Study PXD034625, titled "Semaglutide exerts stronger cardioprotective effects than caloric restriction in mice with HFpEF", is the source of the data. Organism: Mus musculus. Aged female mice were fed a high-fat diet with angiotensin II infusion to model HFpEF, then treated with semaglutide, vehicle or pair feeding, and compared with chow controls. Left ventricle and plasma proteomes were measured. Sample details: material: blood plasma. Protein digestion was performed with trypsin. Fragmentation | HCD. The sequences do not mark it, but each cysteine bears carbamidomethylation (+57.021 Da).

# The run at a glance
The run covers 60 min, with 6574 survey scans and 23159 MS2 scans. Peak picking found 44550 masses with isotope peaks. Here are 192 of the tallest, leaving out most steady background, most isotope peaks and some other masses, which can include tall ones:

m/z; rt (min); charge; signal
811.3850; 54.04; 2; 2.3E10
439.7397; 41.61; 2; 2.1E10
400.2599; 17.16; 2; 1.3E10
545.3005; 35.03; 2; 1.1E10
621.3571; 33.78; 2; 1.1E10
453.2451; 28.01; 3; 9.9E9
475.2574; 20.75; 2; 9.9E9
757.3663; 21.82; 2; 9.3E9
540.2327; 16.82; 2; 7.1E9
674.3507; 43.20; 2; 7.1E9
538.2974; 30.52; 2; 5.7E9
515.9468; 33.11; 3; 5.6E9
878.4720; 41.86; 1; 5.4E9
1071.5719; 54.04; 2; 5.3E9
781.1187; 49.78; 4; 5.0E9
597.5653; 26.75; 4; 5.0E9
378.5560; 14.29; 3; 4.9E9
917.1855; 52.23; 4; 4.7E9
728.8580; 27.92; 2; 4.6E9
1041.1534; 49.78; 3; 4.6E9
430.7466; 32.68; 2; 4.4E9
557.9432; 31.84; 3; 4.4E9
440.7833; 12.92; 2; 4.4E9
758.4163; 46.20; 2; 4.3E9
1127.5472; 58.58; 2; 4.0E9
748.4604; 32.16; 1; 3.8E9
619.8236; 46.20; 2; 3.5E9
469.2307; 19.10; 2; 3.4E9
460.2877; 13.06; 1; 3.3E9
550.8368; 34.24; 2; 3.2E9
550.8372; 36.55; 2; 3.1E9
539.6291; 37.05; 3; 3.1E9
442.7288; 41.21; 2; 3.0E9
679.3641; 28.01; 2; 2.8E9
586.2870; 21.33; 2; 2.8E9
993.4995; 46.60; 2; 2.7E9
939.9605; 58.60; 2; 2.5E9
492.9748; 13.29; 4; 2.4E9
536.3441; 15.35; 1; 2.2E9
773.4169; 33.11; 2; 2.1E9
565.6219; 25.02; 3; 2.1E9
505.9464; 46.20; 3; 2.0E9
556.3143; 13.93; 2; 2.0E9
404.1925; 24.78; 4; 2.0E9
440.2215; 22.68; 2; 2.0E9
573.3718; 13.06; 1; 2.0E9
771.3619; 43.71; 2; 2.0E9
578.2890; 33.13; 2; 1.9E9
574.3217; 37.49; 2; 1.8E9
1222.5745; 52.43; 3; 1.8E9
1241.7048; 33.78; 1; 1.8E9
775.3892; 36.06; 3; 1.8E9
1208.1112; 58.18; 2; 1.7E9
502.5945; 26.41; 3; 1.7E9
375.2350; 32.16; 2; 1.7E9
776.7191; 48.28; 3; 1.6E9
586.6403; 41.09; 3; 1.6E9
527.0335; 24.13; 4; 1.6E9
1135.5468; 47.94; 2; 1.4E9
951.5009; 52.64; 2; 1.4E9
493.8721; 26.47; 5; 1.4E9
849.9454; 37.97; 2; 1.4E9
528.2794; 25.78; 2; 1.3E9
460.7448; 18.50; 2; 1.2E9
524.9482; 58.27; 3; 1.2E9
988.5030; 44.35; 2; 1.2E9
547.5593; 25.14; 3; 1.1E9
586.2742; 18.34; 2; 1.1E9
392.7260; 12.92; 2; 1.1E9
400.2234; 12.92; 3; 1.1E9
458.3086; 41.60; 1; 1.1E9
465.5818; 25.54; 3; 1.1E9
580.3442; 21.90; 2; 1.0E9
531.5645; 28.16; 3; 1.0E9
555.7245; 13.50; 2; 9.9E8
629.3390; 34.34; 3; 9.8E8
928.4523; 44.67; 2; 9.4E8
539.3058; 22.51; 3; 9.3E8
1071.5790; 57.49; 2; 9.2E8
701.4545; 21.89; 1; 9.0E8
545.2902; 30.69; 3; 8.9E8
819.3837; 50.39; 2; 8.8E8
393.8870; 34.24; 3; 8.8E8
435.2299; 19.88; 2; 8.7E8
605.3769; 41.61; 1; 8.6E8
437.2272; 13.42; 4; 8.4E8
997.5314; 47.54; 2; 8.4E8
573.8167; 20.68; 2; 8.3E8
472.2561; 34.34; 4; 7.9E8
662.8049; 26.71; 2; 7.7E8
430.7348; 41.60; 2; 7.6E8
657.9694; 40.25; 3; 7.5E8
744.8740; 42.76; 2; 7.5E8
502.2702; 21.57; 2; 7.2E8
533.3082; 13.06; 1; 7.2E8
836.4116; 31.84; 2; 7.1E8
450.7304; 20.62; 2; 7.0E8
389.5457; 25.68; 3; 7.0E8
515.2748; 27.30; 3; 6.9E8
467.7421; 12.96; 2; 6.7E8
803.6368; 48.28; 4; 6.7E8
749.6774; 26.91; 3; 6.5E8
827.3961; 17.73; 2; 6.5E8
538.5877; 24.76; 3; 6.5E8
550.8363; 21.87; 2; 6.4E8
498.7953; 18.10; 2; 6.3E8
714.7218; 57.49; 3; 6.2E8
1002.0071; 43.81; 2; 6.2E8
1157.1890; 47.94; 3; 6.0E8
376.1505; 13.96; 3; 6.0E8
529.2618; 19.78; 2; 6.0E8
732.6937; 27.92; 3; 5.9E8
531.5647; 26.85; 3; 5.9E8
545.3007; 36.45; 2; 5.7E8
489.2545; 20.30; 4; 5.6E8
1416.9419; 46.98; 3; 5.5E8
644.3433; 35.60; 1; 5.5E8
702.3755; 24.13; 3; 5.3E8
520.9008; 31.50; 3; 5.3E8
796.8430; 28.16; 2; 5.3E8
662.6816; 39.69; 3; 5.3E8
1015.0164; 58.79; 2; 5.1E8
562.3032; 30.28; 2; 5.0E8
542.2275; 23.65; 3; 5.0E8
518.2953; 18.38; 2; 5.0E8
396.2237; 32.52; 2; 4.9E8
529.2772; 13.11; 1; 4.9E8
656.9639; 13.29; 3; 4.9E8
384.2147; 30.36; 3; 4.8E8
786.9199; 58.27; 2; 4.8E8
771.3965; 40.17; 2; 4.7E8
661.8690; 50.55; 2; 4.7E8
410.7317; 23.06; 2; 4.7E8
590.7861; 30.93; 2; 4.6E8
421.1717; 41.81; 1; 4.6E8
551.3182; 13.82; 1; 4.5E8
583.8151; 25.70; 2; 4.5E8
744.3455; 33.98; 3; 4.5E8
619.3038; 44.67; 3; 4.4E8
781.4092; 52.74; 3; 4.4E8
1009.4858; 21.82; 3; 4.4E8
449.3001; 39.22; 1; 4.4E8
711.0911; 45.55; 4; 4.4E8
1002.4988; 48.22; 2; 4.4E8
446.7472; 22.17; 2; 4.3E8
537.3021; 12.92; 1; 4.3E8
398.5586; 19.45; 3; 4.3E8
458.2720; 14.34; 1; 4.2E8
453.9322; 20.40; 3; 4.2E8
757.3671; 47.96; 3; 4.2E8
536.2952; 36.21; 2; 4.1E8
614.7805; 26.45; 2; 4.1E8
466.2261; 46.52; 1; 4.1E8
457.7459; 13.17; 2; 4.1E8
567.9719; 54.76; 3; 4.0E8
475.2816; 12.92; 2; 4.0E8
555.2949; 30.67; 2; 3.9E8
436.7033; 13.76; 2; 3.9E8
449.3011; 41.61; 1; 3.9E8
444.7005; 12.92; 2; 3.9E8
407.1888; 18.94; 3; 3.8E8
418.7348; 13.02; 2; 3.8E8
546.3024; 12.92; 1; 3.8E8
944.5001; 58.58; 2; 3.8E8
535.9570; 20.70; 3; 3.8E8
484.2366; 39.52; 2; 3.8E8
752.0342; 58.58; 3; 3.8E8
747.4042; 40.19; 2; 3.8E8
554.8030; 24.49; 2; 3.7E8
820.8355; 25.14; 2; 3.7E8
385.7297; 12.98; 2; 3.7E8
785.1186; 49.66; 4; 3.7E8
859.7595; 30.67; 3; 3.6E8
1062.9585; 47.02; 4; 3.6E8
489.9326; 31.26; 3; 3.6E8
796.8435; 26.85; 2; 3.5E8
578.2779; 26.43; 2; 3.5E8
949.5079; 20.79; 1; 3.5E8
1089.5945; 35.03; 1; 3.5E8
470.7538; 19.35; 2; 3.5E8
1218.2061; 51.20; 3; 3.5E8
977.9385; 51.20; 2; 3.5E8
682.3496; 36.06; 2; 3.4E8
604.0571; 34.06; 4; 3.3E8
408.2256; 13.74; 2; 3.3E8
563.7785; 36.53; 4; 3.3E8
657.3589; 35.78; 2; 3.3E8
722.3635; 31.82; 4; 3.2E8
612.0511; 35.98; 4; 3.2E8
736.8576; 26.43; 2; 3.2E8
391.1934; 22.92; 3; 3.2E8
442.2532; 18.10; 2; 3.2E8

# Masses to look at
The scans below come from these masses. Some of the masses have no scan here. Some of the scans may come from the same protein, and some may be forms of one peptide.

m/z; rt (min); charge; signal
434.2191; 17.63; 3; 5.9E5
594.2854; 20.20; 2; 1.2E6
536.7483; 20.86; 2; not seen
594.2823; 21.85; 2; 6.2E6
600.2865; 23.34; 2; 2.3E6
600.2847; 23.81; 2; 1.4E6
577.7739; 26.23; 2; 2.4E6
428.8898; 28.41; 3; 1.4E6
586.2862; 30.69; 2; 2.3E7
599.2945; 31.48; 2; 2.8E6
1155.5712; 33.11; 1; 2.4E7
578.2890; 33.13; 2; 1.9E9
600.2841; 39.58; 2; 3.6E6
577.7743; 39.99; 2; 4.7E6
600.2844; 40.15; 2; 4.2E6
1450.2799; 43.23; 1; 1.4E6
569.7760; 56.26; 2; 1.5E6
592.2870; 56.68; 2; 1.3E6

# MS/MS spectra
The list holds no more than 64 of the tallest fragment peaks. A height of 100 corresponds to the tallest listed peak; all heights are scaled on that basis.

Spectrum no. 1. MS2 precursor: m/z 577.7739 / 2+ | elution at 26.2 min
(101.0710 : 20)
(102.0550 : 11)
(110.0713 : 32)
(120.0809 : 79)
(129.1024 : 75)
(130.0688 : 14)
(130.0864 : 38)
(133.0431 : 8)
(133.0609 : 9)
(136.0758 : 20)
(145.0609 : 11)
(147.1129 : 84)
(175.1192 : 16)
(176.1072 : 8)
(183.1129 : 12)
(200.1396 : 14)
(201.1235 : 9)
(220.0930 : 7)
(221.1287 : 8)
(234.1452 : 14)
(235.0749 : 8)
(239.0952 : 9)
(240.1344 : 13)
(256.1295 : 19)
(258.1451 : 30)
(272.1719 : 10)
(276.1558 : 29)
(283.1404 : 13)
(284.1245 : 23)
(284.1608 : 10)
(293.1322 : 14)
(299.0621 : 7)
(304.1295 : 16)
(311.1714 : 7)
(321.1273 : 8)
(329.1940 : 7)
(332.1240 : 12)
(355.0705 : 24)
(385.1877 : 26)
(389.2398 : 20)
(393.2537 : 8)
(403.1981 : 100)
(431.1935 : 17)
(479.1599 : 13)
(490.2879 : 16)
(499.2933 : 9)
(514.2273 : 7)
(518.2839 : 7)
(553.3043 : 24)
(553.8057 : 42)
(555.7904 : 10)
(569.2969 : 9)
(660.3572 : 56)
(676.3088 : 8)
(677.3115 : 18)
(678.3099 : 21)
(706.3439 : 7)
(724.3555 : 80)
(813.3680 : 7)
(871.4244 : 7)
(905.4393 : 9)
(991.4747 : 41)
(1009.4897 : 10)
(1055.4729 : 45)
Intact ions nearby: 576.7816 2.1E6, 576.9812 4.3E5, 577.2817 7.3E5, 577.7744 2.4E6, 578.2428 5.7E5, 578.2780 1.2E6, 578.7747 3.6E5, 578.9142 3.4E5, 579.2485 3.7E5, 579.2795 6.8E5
Annotation: imm E = 102.0550, imm F = 120.0809, y1-H2O = 129.1024, y1-NH3 = 130.0864, y1 = 147.1129, a3 = 256.1295, y2-H2O = 258.1451, y2 = 276.1558, b3 = 284.1245, int N(-nh3)SF = 332.1240, y3 = 389.2398, a4 = 403.1981, b4 = 431.1935, int N(-nh3)SFM(ox) = 479.1599, y4 = 490.2879, b5-CH4SO = 514.2273, y6-CH4SO = 660.3572, y6-H2O = 706.3439, y6 = 724.3555, y7 = 871.4244, y9-CH4SO = 991.4747, y9 = 1055.4729
Assignment: VN(-nh3)SFM(ox)STLEK
Chance of being right: 70%
Not ruled out: something else, probability 30%

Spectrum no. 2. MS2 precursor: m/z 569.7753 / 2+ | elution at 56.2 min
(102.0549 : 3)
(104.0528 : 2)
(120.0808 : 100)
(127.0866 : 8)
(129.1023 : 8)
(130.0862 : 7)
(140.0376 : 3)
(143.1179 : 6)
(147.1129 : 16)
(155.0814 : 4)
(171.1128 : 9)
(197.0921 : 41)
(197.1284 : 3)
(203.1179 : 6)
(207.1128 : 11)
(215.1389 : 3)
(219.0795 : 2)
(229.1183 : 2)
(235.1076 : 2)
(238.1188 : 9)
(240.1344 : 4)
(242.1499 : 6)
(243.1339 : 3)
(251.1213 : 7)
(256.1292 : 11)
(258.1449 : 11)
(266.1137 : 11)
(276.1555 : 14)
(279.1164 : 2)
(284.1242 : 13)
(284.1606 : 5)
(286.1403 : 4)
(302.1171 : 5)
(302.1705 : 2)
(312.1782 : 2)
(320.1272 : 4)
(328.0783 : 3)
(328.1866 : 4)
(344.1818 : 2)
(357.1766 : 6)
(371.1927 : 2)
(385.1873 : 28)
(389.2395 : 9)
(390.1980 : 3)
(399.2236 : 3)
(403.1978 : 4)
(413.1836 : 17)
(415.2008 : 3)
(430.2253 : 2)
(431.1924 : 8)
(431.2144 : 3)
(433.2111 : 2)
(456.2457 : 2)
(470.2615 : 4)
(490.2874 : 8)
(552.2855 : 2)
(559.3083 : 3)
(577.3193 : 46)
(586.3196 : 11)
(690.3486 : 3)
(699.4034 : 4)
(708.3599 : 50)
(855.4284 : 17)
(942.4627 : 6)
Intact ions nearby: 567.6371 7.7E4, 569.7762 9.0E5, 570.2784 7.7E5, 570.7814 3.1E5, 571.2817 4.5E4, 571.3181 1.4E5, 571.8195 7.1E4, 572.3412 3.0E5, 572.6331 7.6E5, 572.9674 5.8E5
Annotation: imm E = 102.0549, imm M = 104.0528, imm F = 120.0808, y1-H2O = 129.1023, y1-NH3 = 130.0862, y1 = 147.1129, b2 = 197.0921, int TL-H2O = 197.1284, int SF-CO = 207.1128, int TL = 215.1389, int MS = 219.0795, int SF = 235.1076, int LE = 243.1339, int FM-CO = 251.1213, a3 = 256.1292, y2-H2O = 258.1449, b3-H2O = 266.1137, y2 = 276.1555, int FM = 279.1164, b3 = 284.1242, int STL-H2O = 284.1606, int MST-H2O = 302.1171, int STL = 302.1705, int MST = 320.1272, int TLE = 344.1818, y3 = 389.2395, a4 = 403.1978, b4-H2O = 413.1836, b4 = 431.1924, int STLE = 431.2144, int MSTL = 433.2111, y4 = 490.2874, y5-H2O = 559.3083, y5 = 577.3193, y6-H2O = 690.3486, y6 = 708.3599, y7 = 855.4284, y8 = 942.4627
Assignment: VN(-nh3)SFMSTLEK
Chance of being right: 75%
Not ruled out: something else, probability 25%

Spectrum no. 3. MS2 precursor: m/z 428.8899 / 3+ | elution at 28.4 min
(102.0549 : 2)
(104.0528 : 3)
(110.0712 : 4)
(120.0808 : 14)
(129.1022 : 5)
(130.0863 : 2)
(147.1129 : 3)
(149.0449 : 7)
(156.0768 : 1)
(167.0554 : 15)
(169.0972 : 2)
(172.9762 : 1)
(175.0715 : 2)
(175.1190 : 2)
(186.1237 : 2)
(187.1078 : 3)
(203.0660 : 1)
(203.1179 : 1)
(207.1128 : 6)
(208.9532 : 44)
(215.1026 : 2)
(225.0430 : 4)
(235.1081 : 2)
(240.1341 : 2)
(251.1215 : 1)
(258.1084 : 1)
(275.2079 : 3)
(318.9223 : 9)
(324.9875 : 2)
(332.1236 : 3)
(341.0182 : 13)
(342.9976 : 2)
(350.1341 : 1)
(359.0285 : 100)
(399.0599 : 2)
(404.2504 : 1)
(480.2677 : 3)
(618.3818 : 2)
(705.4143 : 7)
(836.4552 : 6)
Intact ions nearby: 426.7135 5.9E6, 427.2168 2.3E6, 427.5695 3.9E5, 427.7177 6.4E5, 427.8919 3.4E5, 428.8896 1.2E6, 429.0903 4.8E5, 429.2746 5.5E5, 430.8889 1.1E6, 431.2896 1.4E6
Annotation: imm E = 102.0549, imm M = 104.0528, imm F = 120.0808, y1-H2O = 129.1022, y1-NH3 = 130.0863, y1 = 147.1129, a2 = 187.1078, b2 = 215.1026, y2 = 275.2079, y3 = 404.2504, y5 = 618.3818, y6 = 705.4143, y7 = 836.4552
Assignment: VN(deam)SFMSTLEKK
Chance of being right: 90%

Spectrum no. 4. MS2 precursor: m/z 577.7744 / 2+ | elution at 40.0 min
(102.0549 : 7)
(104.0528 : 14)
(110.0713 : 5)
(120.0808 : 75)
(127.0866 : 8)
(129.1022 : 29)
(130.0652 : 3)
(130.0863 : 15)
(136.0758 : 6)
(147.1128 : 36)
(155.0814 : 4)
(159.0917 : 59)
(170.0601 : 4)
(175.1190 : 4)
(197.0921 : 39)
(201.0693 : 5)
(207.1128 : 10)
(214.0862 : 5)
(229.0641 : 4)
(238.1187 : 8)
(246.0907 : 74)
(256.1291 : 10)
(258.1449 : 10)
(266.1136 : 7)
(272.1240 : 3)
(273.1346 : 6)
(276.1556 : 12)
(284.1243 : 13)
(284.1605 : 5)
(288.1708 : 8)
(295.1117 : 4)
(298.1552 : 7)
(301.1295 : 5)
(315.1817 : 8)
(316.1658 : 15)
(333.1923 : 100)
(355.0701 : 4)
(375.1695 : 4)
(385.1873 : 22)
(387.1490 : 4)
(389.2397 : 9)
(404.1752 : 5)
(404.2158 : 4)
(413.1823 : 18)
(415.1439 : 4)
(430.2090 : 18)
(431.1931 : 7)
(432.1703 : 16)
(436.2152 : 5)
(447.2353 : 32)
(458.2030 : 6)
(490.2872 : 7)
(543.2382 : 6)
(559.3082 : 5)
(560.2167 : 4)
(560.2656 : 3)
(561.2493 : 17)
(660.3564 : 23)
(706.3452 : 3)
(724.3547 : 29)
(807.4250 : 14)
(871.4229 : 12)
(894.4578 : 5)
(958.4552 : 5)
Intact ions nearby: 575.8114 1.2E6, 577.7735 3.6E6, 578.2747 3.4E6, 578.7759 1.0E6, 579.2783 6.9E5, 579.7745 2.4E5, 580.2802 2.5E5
Annotation: imm E = 102.0549, imm M = 104.0528, imm F = 120.0808, y1-H2O = 129.1022, y1-NH3 = 130.0863, y1 = 147.1128, b2 = 197.0921, a3 = 256.1291, y2-H2O = 258.1449, b3-H2O = 266.1136, y2 = 276.1556, b3 = 284.1243, y3 = 389.2397, y7-CH4SO++ = 404.2158, b4-H2O = 413.1823, b4 = 431.1931, y7++ = 436.2152, y4 = 490.2872, y5-H2O = 559.3082, b5-H2O = 560.2167, y6-CH4SO = 660.3564, y6-H2O = 706.3452, y6 = 724.3547, y7-CH4SO = 807.4250, y7 = 871.4229, y8-CH4SO = 894.4578, y8 = 958.4552
Assignment: VN(-nh3)SFM(ox)STLEK
Chance of being right: 75%
Not ruled out: something else, probability 25%

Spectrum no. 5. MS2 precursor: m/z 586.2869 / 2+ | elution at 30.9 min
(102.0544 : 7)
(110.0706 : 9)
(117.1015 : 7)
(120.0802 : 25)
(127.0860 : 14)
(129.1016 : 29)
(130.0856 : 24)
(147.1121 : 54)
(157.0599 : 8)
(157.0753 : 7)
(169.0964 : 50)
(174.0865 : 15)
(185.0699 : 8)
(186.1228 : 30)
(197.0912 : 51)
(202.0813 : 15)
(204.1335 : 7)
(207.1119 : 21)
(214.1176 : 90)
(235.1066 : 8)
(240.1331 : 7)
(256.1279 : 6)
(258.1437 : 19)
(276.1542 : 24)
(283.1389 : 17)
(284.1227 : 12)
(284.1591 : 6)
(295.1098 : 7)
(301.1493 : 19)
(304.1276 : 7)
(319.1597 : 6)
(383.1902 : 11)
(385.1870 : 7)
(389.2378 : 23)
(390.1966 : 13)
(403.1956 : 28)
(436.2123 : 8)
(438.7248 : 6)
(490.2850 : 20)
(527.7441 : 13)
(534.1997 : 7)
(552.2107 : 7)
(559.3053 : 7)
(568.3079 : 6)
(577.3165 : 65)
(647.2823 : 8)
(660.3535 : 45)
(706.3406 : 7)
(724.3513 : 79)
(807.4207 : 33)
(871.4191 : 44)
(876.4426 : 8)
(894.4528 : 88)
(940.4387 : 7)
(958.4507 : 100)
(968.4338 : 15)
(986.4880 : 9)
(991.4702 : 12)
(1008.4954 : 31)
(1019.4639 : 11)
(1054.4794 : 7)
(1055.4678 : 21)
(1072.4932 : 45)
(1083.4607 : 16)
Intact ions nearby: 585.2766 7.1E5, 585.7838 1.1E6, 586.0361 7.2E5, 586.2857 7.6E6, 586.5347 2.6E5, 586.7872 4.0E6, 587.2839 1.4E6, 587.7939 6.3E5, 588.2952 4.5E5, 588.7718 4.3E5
Annotation: imm E = 102.0544, imm F = 120.0802, y1-H2O = 129.1016, y1-NH3 = 130.0856, y1 = 147.1121, int NS-CO = 174.0865, a2 = 186.1228, b2-NH3 = 197.0912, int NS = 202.0813, int SF-CO = 207.1119, b2 = 214.1176, int SF = 235.1066, y2-H2O = 258.1437, y2 = 276.1542, b3-H2O = 283.1389, b3-NH3 = 284.1227, int FM(ox) = 295.1098, b3 = 301.1493, y3 = 389.2378, y7++ = 436.2123, y4 = 490.2850, y9-H2O++ = 527.7441, y5-H2O = 559.3053, y5 = 577.3165, y6-CH4SO = 660.3535, y6-H2O = 706.3406, y6 = 724.3513, y7-CH4SO = 807.4207, y7 = 871.4191, y8-CH4SO = 894.4528, y8-H2O = 940.4387, y8 = 958.4507, y9-CH4SO = 1008.4954, y9-H2O = 1054.4794, y9-NH3 = 1055.4678, y9 = 1072.4932
Assignment: VNSFM(ox)STLEK
Chance of being right: 99%

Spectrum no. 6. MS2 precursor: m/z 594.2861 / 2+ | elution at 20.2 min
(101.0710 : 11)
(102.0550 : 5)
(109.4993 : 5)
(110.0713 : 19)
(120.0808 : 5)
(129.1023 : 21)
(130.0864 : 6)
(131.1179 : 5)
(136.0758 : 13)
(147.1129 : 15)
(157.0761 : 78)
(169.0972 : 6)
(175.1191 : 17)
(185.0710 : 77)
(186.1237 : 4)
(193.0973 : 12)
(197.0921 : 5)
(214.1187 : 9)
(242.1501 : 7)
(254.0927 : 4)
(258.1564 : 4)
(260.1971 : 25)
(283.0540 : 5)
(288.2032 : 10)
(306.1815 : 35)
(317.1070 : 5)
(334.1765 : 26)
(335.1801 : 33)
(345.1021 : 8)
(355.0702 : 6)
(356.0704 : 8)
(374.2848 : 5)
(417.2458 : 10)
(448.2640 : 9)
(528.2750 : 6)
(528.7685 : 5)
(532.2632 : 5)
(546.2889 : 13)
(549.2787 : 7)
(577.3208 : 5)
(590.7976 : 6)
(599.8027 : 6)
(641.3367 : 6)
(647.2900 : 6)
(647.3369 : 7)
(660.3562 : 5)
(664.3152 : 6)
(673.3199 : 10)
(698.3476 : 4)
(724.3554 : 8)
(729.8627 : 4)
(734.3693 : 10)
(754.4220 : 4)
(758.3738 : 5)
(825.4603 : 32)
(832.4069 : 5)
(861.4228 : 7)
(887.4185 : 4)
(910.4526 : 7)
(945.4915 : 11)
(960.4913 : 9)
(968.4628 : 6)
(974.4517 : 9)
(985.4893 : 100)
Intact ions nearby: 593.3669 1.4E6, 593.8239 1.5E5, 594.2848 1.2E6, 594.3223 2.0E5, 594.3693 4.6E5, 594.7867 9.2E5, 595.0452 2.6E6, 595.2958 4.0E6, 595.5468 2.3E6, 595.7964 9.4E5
Annotation: imm E = 102.0550, imm F = 120.0808, y1-H2O = 129.1023, y1-NH3 = 130.0864, y1 = 147.1129, a2 = 186.1237, b2-NH3 = 197.0921, b2 = 214.1187, y5 = 577.3208, y7 = 887.4185, y8 = 974.4517
Assignment: VNSFM(diox)STLEK
Chance of being right: 40%
Not ruled out: something else, probability 60%

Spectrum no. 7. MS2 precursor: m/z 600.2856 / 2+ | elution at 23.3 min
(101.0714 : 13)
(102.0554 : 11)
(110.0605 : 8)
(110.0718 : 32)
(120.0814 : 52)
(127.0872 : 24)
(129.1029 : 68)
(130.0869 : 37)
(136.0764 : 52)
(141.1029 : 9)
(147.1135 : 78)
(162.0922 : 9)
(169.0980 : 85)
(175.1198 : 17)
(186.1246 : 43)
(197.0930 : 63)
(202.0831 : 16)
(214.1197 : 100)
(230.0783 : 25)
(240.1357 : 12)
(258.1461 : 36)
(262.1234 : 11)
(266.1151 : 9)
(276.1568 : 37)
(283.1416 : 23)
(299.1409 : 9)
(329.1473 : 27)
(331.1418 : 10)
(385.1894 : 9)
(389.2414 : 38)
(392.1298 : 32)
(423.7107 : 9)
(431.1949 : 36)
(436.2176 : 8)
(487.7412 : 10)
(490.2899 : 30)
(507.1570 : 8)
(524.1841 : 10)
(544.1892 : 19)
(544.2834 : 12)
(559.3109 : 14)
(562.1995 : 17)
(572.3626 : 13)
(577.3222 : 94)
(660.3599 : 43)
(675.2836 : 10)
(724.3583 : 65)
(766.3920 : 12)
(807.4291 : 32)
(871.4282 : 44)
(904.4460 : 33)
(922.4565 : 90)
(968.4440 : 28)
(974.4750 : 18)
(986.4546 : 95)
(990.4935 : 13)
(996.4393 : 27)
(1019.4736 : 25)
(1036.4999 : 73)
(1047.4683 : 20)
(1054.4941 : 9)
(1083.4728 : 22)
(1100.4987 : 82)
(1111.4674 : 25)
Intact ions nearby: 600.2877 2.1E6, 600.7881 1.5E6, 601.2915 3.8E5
Relative to scan 5, the neutral mass is about 28.00 Da heavier. Shared peaks include that scan's y1, y2, y3, y4, y5, y6, y7 and y7++. Shifted by that mass: scan 5's b3 to 329.1473, y8 to 986.4546, y9 to 1100.4987.
Annotation: imm E = 102.0554, imm F = 120.0814, y1-H2O = 129.1029, y1-NH3 = 130.0869, y1 = 147.1135, a2 = 186.1246, b2-NH3 = 197.0930, int NS(fo)-CO = 202.0831, b2 = 214.1197, int NS(fo) = 230.0783, y2-H2O = 258.1461, y2 = 276.1568, b3 = 329.1473, y3 = 389.2414, y7++ = 436.2176, y4 = 490.2899, int NS(fo)FM(ox) = 524.1841, y5-H2O = 559.3109, y5 = 577.3222, y6-CH4SO = 660.3599, y6 = 724.3583, y7-CH4SO = 807.4291, y7 = 871.4282, y8-CH4SO = 922.4565, y8-H2O = 968.4440, y8 = 986.4546, y9-CH4SO = 1036.4999, y9-NH3 = 1083.4728, y9 = 1100.4987
Assignment: VNS(fo)FM(ox)STLEK
Chance of being right: 90%

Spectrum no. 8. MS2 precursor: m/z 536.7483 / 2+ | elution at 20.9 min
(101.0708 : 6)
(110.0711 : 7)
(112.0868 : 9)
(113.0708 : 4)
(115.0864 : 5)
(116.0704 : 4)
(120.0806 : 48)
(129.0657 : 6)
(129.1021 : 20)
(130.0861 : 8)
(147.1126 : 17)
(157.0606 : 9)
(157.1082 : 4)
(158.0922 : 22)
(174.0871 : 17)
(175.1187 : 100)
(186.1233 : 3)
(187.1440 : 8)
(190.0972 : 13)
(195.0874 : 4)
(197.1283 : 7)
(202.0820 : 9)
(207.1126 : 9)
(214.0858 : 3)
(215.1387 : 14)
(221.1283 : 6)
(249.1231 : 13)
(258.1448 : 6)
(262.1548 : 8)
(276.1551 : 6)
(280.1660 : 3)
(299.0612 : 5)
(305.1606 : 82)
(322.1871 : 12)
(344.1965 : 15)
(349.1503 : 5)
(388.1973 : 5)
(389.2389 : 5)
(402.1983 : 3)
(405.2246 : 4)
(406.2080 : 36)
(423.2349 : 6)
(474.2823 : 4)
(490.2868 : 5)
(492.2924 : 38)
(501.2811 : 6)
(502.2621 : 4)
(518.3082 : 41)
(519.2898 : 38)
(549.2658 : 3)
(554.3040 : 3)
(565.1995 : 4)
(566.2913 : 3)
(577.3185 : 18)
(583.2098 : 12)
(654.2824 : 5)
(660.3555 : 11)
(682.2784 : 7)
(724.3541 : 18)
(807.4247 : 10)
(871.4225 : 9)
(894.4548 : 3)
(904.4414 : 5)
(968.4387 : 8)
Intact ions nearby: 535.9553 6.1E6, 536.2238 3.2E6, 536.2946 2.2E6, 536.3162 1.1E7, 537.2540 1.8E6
Compared with scan 5, the neutral mass is about 99.08 Da lighter. Recurring here: scan 5's y1, y2, y3, y4, y5, y6 and y7.
Annotation: imm F = 120.0806, y1-H2O = 129.1021, y1-NH3 = 130.0861, y1 = 147.1126, a2 = 174.0871, b2 = 202.0820, y2-H2O = 258.1448, y2 = 276.1551, b3 = 349.1503, y3 = 389.2389, y4 = 490.2868, y5 = 577.3185, y6-CH4SO = 660.3555, y6 = 724.3541, y7-CH4SO = 807.4247, y7 = 871.4225, y8-CH4SO = 894.4548
Assignment: NSFM(ox)STLEK
Chance of being right: 90%

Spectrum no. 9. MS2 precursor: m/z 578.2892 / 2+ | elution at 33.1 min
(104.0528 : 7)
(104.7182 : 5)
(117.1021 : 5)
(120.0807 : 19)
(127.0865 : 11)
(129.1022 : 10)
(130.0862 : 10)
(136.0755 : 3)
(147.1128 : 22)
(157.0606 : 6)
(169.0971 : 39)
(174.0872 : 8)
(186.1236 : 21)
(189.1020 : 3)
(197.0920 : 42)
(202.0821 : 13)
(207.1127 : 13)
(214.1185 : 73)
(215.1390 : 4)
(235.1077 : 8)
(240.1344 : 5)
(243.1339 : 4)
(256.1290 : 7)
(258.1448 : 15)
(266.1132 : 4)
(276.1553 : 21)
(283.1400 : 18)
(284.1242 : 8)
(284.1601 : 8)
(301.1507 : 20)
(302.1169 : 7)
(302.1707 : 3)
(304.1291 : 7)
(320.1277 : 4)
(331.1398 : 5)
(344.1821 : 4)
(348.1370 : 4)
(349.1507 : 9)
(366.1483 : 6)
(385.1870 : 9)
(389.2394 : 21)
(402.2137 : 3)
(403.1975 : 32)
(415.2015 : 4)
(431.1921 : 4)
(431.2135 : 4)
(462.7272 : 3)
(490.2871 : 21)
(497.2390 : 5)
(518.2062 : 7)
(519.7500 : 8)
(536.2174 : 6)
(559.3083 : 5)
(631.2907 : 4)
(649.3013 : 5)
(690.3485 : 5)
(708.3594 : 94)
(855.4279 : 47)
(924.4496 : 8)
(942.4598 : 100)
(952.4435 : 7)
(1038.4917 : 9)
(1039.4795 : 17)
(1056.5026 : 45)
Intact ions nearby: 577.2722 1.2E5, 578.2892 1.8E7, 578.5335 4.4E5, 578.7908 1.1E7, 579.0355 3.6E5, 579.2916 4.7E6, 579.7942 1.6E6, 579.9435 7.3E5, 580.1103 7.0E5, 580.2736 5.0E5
Relative to scan 5, this peptide measures about 16.00 Da lighter. Shared peaks include that scan's b2, b3, y1, y2, y3 and y4. Moved by the same mass: that scan's y6 to 708.3594, y7 to 855.4279, y8 to 942.4598, y9 to 1056.5026.
Annotation: imm M = 104.0528, imm F = 120.0807, y1-H2O = 129.1022, y1-NH3 = 130.0862, y1 = 147.1128, int NS-CO = 174.0872, a2 = 186.1236, b2-NH3 = 197.0920, int NS = 202.0821, int SF-CO = 207.1127, b2 = 214.1185, int TL = 215.1390, int SF = 235.1077, int LE = 243.1339, y2-H2O = 258.1448, y2 = 276.1553, b3-H2O = 283.1400, b3-NH3 = 284.1242, int STL-H2O = 284.1601, b3 = 301.1507, int MST-H2O = 302.1169, int STL = 302.1707, int MST = 320.1277, int NSF-H2O = 331.1398, int TLE = 344.1821, int SFM-H2O = 348.1370, int NSF = 349.1507, int SFM = 366.1483, y3 = 389.2394, b4-NH3 = 431.1921, int STLE = 431.2135, y8-H2O++ = 462.7272, y4 = 490.2871, y9-H2O++ = 519.7500, y5-H2O = 559.3083, y6-H2O = 690.3485, y6 = 708.3594, y7 = 855.4279, y8-H2O = 924.4496, y8 = 942.4598, y9-H2O = 1038.4917, y9-NH3 = 1039.4795, y9 = 1056.5026
Assignment: VNSFMSTLEK
Chance of being right: 99%

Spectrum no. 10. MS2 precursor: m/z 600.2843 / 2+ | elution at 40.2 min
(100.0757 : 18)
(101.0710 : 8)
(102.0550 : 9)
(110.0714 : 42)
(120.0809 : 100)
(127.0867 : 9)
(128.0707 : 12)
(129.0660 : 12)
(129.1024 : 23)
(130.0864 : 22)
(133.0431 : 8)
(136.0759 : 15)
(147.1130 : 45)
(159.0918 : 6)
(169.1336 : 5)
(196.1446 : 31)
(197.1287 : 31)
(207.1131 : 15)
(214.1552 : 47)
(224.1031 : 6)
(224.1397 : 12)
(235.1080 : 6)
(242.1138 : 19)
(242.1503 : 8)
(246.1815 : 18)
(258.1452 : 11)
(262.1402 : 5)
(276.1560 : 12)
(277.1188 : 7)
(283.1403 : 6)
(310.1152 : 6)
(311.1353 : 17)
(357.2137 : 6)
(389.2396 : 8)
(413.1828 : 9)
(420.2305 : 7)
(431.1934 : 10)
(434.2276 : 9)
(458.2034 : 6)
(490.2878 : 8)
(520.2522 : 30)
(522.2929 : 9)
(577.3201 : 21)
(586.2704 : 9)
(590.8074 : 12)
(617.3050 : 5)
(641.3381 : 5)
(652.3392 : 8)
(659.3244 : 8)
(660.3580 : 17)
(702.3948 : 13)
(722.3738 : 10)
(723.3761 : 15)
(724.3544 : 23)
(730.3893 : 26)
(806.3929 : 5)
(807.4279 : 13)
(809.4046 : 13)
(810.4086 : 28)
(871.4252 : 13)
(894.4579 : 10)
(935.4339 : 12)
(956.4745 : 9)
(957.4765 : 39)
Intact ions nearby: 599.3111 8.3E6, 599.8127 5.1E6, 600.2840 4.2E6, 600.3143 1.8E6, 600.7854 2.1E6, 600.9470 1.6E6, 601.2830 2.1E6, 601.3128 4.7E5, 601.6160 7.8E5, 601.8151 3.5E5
Same precursor as scan 7, but 17 min later. A modification may sit on another residue here, which would move the fragments between the two sites. Shared peaks include scan 7's y1, y2, y3, y4, y5, y6 and y7.
Annotation: a1 = 100.0757, imm E = 102.0550, imm F = 120.0809, b1 = 128.0707, y1-H2O = 129.1024, y1-NH3 = 130.0864, y1 = 147.1130, b2-H2O = 224.1031, b2 = 242.1138, y2-H2O = 258.1452, y2 = 276.1560, b3-H2O = 311.1353, y3 = 389.2396, b4-H2O = 458.2034, y4 = 490.2878, y5 = 577.3201, y6-CH4SO = 660.3580, y6 = 724.3544, y7-CH4SO = 807.4279, y7 = 871.4252, y8-CH4SO = 894.4579
Assignment: (fo)-VNSFM(ox)STLEK
Chance of being right: 90%

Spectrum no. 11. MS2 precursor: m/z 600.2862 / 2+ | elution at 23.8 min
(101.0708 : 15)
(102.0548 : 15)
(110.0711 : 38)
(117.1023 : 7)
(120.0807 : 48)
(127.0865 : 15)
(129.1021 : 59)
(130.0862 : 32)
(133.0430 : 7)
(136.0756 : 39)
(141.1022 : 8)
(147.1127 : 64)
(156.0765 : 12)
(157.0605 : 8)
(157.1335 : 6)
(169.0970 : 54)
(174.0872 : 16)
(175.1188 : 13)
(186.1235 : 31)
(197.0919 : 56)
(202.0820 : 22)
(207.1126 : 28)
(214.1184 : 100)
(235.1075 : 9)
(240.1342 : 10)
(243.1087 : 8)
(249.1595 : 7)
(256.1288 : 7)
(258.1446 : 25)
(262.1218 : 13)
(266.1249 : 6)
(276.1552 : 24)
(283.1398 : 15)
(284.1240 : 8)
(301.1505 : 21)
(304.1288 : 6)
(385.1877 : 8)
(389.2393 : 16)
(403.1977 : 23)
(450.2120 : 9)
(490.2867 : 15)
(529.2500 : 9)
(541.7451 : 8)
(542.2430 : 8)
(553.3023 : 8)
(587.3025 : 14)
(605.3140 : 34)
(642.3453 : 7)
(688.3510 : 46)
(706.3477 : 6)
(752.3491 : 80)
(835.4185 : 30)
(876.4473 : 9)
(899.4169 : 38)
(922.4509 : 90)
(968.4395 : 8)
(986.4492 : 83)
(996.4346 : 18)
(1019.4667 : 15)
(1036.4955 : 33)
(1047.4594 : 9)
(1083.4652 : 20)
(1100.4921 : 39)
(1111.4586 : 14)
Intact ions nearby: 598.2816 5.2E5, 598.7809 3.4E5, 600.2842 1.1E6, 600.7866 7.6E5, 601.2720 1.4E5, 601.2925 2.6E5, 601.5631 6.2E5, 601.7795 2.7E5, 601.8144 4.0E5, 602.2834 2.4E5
The same precursor as scan 7 and at about the same time. A modification may sit on another residue here, which would move the fragments between the two sites. The peaks in common include scan 7's b2, y1, y2, y3, y4, y8 and y9.
Annotation: imm E = 102.0548, imm F = 120.0807, y1-H2O = 129.1021, y1-NH3 = 130.0862, y1 = 147.1127, int NS-CO = 174.0872, a2 = 186.1235, b2-NH3 = 197.0919, int NS = 202.0820, int SF-CO = 207.1126, b2 = 214.1184, int SF = 235.1075, y2-H2O = 258.1446, y2 = 276.1552, b3-H2O = 283.1398, b3-NH3 = 284.1240, b3 = 301.1505, y3 = 389.2393, y7++ = 450.2120, y4 = 490.2867, y9-H2O++ = 541.7451, y9-H2O++ iso1 = 542.2430, y5-H2O = 587.3025, y5 = 605.3140, y6-CH4SO = 688.3510, y6 = 752.3491, y7-CH4SO = 835.4185, y7 = 899.4169, y8-CH4SO = 922.4509, y8-H2O = 968.4395, y8 = 986.4492, y9-CH4SO = 1036.4955, y9-NH3 = 1083.4652, y9 = 1100.4921
Assignment: VNSFM(ox)S(fo)TLEK
Chance of being right: 85%
Not ruled out: something else, probability 15%

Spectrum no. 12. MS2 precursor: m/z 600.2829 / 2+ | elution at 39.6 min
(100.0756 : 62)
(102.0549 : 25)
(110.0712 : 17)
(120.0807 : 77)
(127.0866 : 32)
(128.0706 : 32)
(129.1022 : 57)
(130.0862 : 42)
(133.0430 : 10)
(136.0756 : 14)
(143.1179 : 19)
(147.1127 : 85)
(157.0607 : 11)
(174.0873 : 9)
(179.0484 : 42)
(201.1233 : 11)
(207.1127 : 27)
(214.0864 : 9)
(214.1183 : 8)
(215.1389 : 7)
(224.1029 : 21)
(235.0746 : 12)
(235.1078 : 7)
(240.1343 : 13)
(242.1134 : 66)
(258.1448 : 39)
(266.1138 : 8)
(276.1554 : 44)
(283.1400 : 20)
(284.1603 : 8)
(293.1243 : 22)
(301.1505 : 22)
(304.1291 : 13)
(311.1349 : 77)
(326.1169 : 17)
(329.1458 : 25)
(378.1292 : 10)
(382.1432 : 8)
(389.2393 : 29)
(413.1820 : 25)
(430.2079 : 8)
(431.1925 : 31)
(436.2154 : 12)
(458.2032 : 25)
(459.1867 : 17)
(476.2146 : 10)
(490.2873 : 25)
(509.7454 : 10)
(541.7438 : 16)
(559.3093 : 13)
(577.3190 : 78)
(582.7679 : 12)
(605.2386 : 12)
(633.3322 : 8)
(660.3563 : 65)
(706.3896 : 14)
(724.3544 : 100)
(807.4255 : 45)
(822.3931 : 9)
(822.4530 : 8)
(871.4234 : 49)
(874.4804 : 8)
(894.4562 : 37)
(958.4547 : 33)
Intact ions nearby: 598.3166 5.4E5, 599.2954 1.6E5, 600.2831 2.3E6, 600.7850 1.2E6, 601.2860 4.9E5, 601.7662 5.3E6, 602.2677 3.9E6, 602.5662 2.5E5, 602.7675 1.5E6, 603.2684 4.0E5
Same precursor as scan 10. Shared peaks include scan 10's b2, y1, y2, y3, y4, y5, y6 and y7.
Annotation: a1 = 100.0756, imm E = 102.0549, imm F = 120.0807, b1 = 128.0706, y1-H2O = 129.1022, y1-NH3 = 130.0862, y1 = 147.1127, int SF-CO = 207.1127, a2 = 214.1183, int TL = 215.1389, b2-H2O = 224.1029, int M(ox)S = 235.0746, int SF = 235.1078, b2 = 242.1134, y2-H2O = 258.1448, y2 = 276.1554, a3 = 301.1505, b3-H2O = 311.1349, b3 = 329.1458, int SFM(ox) = 382.1432, y3 = 389.2393, y7++ = 436.2154, b4-H2O = 458.2032, b4-NH3 = 459.1867, b4 = 476.2146, y4 = 490.2873, y5-H2O = 559.3093, y5 = 577.3190, b5-H2O = 605.2386, y6-CH4SO = 660.3563, y6 = 724.3544, y7-CH4SO = 807.4255, y7 = 871.4234, y8-CH4SO = 894.4562, y8 = 958.4547
Assignment: (fo)-VNSFM(ox)STLEK
Chance of being right: 90%

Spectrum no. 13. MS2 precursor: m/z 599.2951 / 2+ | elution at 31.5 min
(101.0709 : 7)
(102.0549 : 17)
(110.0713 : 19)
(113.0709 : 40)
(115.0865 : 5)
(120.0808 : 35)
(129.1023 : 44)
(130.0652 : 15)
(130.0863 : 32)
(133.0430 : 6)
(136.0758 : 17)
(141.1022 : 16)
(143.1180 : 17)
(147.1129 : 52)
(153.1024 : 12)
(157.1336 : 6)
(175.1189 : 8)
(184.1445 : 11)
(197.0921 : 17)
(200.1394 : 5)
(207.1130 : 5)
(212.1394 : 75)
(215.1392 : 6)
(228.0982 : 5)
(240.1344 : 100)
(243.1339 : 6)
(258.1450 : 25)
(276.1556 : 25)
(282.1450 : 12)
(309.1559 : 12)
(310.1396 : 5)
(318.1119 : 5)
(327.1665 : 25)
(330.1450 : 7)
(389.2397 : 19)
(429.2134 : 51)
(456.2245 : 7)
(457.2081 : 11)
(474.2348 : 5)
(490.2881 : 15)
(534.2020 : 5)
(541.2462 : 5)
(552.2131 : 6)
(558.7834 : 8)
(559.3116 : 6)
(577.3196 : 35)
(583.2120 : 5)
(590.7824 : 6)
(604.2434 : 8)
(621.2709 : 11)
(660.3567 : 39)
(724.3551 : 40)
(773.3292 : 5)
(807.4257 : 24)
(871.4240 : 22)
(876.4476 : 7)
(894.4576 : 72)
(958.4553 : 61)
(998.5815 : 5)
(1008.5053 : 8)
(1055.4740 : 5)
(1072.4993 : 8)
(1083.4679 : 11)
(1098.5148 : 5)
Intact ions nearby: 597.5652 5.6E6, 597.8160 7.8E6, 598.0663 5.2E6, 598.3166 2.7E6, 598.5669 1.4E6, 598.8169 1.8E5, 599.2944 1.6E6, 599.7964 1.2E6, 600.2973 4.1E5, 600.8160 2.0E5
Against scan 5, this peptide measures about 26.02 Da heavier. Recurring here: that scan's y2, y3, y4, y5, y6, y7, y8 and y9. Shifted by that mass: scan 5's b2 to 240.1344, b3 to 327.1665.
Annotation: imm E = 102.0549, imm F = 120.0808, y1-H2O = 129.1023, y1-NH3 = 130.0863, y1 = 147.1129, a2 = 212.1394, int TL = 215.1392, b2 = 240.1344, int LE = 243.1339, y2-H2O = 258.1450, y2 = 276.1556, b3-H2O = 309.1559, b3-NH3 = 310.1396, b3 = 327.1665, y3 = 389.2397, b4-H2O = 456.2245, b4-NH3 = 457.2081, b4 = 474.2348, y4 = 490.2881, y5-H2O = 559.3116, y5 = 577.3196, precursor-NH3++ = 590.7824, b5-NH3 = 604.2434, b5 = 621.2709, y6-CH4SO = 660.3567, y6 = 724.3551, y7-CH4SO = 807.4257, y7 = 871.4240, y8-CH4SO = 894.4576, y8 = 958.4553, y9-CH4SO = 1008.5053, y9-NH3 = 1055.4740, y9 = 1072.4993
Assignment: (+26)-VNSFM(ox)STLEK
Chance of being right: 90%

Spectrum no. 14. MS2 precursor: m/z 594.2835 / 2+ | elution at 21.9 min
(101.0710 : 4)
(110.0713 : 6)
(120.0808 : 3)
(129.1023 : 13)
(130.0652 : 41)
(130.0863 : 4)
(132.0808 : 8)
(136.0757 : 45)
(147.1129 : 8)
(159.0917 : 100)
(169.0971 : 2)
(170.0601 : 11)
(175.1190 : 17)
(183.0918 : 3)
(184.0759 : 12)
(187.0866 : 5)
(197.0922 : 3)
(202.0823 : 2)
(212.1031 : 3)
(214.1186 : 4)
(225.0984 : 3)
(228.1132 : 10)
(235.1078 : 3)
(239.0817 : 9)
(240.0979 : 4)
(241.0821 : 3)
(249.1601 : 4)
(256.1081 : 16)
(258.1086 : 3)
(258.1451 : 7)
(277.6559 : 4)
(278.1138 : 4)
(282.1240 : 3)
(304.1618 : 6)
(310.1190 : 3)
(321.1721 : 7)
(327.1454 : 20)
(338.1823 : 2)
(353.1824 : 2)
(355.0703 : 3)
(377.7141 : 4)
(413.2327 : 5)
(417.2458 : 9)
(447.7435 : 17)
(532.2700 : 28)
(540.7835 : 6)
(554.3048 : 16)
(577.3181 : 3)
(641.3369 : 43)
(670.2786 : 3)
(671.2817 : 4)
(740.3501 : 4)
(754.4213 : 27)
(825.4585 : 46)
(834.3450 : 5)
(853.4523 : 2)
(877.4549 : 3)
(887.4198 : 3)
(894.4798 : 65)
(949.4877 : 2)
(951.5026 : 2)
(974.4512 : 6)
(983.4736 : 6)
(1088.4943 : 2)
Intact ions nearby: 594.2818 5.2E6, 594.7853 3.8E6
Annotation: imm F = 120.0808, y1-H2O = 129.1023, y1-NH3 = 130.0863, y1 = 147.1129, b2-NH3 = 197.0922, b2 = 214.1186, y2-H2O = 258.1451, y5 = 577.3181, y6 = 740.3501, y7 = 887.4198, y8 = 974.4512, y9 = 1088.4943
Assignment: VNSFM(diox)STLEK
Chance of being right: 40%
Not ruled out: something else, probability 60%

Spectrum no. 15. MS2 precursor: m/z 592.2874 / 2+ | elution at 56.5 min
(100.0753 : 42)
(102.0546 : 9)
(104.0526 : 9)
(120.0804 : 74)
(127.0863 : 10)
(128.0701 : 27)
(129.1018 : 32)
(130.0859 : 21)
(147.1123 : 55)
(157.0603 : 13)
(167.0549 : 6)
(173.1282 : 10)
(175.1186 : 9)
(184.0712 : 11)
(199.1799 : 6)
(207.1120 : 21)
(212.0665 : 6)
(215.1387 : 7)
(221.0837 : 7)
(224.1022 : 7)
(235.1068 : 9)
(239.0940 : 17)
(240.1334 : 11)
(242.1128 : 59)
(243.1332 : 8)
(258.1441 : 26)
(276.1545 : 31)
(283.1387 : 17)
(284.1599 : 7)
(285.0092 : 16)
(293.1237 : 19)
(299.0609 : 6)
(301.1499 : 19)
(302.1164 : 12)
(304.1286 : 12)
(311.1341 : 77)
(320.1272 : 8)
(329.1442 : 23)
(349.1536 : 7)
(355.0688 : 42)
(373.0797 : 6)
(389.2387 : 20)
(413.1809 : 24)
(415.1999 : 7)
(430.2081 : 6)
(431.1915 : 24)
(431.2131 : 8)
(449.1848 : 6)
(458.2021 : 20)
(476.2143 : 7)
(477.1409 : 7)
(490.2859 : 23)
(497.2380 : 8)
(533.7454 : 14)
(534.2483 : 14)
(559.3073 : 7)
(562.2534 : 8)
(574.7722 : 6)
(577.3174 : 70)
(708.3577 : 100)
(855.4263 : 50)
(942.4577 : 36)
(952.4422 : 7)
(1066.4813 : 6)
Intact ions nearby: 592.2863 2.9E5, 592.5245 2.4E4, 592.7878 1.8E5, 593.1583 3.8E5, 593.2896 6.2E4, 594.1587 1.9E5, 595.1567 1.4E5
Relative to scan 12, this peptide measures about 15.99 Da lighter. Shared peaks include that scan's b2, b3, b4, y1, y2, y3, y4 and y5. Moved by the same mass: that scan's y6 to 708.3577, y7 to 855.4263, y8 to 942.4577.
Annotation: a1 = 100.0753, imm E = 102.0546, imm M = 104.0526, imm F = 120.0804, b1 = 128.0701, y1-H2O = 129.1018, y1-NH3 = 130.0859, y1 = 147.1123, int SF-CO = 207.1120, int TL = 215.1387, b2-H2O = 224.1022, int SF = 235.1068, b2 = 242.1128, int LE = 243.1332, y2-H2O = 258.1441, y2 = 276.1545, a3 = 301.1499, int MST-H2O = 302.1164, b3-H2O = 311.1341, int MST = 320.1272, b3 = 329.1442, y3 = 389.2387, int STLE = 431.2131, b4-H2O = 458.2021, b4 = 476.2143, y4 = 490.2859, y5-H2O = 559.3073, y5 = 577.3174, y6 = 708.3577, y7 = 855.4263, y8 = 942.4577
Assignment: (fo)-VNSFMSTLEK
Chance of being right: 90%

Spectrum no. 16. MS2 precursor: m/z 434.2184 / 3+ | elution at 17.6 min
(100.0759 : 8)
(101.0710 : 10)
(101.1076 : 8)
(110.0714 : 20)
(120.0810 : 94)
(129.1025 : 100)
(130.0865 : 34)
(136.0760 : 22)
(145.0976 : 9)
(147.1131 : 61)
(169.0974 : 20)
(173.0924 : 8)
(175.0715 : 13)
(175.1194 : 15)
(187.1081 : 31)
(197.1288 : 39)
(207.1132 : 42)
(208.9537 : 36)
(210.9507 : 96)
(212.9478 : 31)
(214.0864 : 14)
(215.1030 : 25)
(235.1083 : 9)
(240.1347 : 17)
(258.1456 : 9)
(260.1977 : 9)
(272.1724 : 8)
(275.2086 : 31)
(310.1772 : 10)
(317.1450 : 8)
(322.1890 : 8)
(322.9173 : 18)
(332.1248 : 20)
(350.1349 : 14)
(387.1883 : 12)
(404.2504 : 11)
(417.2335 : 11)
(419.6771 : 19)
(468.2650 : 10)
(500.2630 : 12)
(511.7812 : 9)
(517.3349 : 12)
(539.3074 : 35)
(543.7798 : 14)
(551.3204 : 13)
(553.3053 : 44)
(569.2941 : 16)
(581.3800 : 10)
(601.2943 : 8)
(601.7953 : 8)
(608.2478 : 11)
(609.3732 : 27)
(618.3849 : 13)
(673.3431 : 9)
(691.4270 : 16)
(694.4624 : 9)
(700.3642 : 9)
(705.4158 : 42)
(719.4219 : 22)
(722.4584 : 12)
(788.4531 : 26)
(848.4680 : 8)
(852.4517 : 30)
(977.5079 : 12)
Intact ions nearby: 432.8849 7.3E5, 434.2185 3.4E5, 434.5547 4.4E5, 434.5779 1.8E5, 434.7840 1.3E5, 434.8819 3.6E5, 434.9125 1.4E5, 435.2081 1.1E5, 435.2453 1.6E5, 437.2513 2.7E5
Relative to scan 3, this peptide measures about 15.99 Da heavier. The peaks in common include that scan's b2, y1, y2, y3, y5 and y6. Shifted by that mass: that scan's y7 to 852.4517.
Annotation: imm K = 101.1076, imm F = 120.0810, y1-H2O = 129.1025, y1-NH3 = 130.0865, y1 = 147.1131, a2 = 187.1081, b2 = 215.1030, y2 = 275.2086, int N(deam)SF-H2O = 332.1248, int N(deam)SF = 350.1349, y3 = 404.2504, y8-CH4SO++ = 468.2650, y8++ = 500.2630, y9-CH4SO++ = 511.7812, y4 = 517.3349, y9++ = 543.7798, y10-CH4SO++ = 569.2941, y10++ = 601.2943, y10++ iso1 = 601.7953, y5 = 618.3849, y6 = 705.4158, y7-CH4SO = 788.4531, y7 = 852.4517
Assignment: VN(deam)SFM(ox)STLEKK
Chance of being right: 99%

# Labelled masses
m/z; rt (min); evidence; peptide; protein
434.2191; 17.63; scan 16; VN(deam)SFM(ox)STLEKK; Apoa4
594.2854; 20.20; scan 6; VNSFM(diox)STLEK (only a guess); Apoa4, if the peptide is right
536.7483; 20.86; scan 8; NSFM(ox)STLEK; Apoa4
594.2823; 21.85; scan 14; VNSFM(diox)STLEK (only a guess); Apoa4, if the peptide is right
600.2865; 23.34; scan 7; VNS(fo)FM(ox)STLEK; Apoa4
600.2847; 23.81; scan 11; VNSFM(ox)S(fo)TLEK; Apoa4
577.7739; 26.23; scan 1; VN(-nh3)SFM(ox)STLEK (uncertain); Apoa4, if the peptide is right
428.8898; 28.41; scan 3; VN(deam)SFMSTLEKK; Apoa4
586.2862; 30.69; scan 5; VNSFM(ox)STLEK; Apoa4
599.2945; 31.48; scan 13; (+26)-VNSFM(ox)STLEK; Apoa4
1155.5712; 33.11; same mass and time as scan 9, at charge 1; VNSFMSTLEK; Apoa4
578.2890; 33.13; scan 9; VNSFMSTLEK; Apoa4
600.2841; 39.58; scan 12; (fo)-VNSFM(ox)STLEK; Apoa4
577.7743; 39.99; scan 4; VN(-nh3)SFM(ox)STLEK (uncertain); Apoa4, if the peptide is right
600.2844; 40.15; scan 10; (fo)-VNSFM(ox)STLEK; Apoa4
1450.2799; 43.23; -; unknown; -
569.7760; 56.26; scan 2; VN(-nh3)SFMSTLEK (uncertain); Apoa4, if the peptide is right
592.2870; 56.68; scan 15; (fo)-VNSFMSTLEK; Apoa4

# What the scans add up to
- Scans 3, 5, 7, 8, 9, 10, 11, 12, 13, 15 and 16: 3 peptides of Apolipoprotein A-IV (Apoa4, P06728). These scans cover residues 351-361 of its 395 residues. Scans 1, 2, 4, 6 and 14 may belong here too.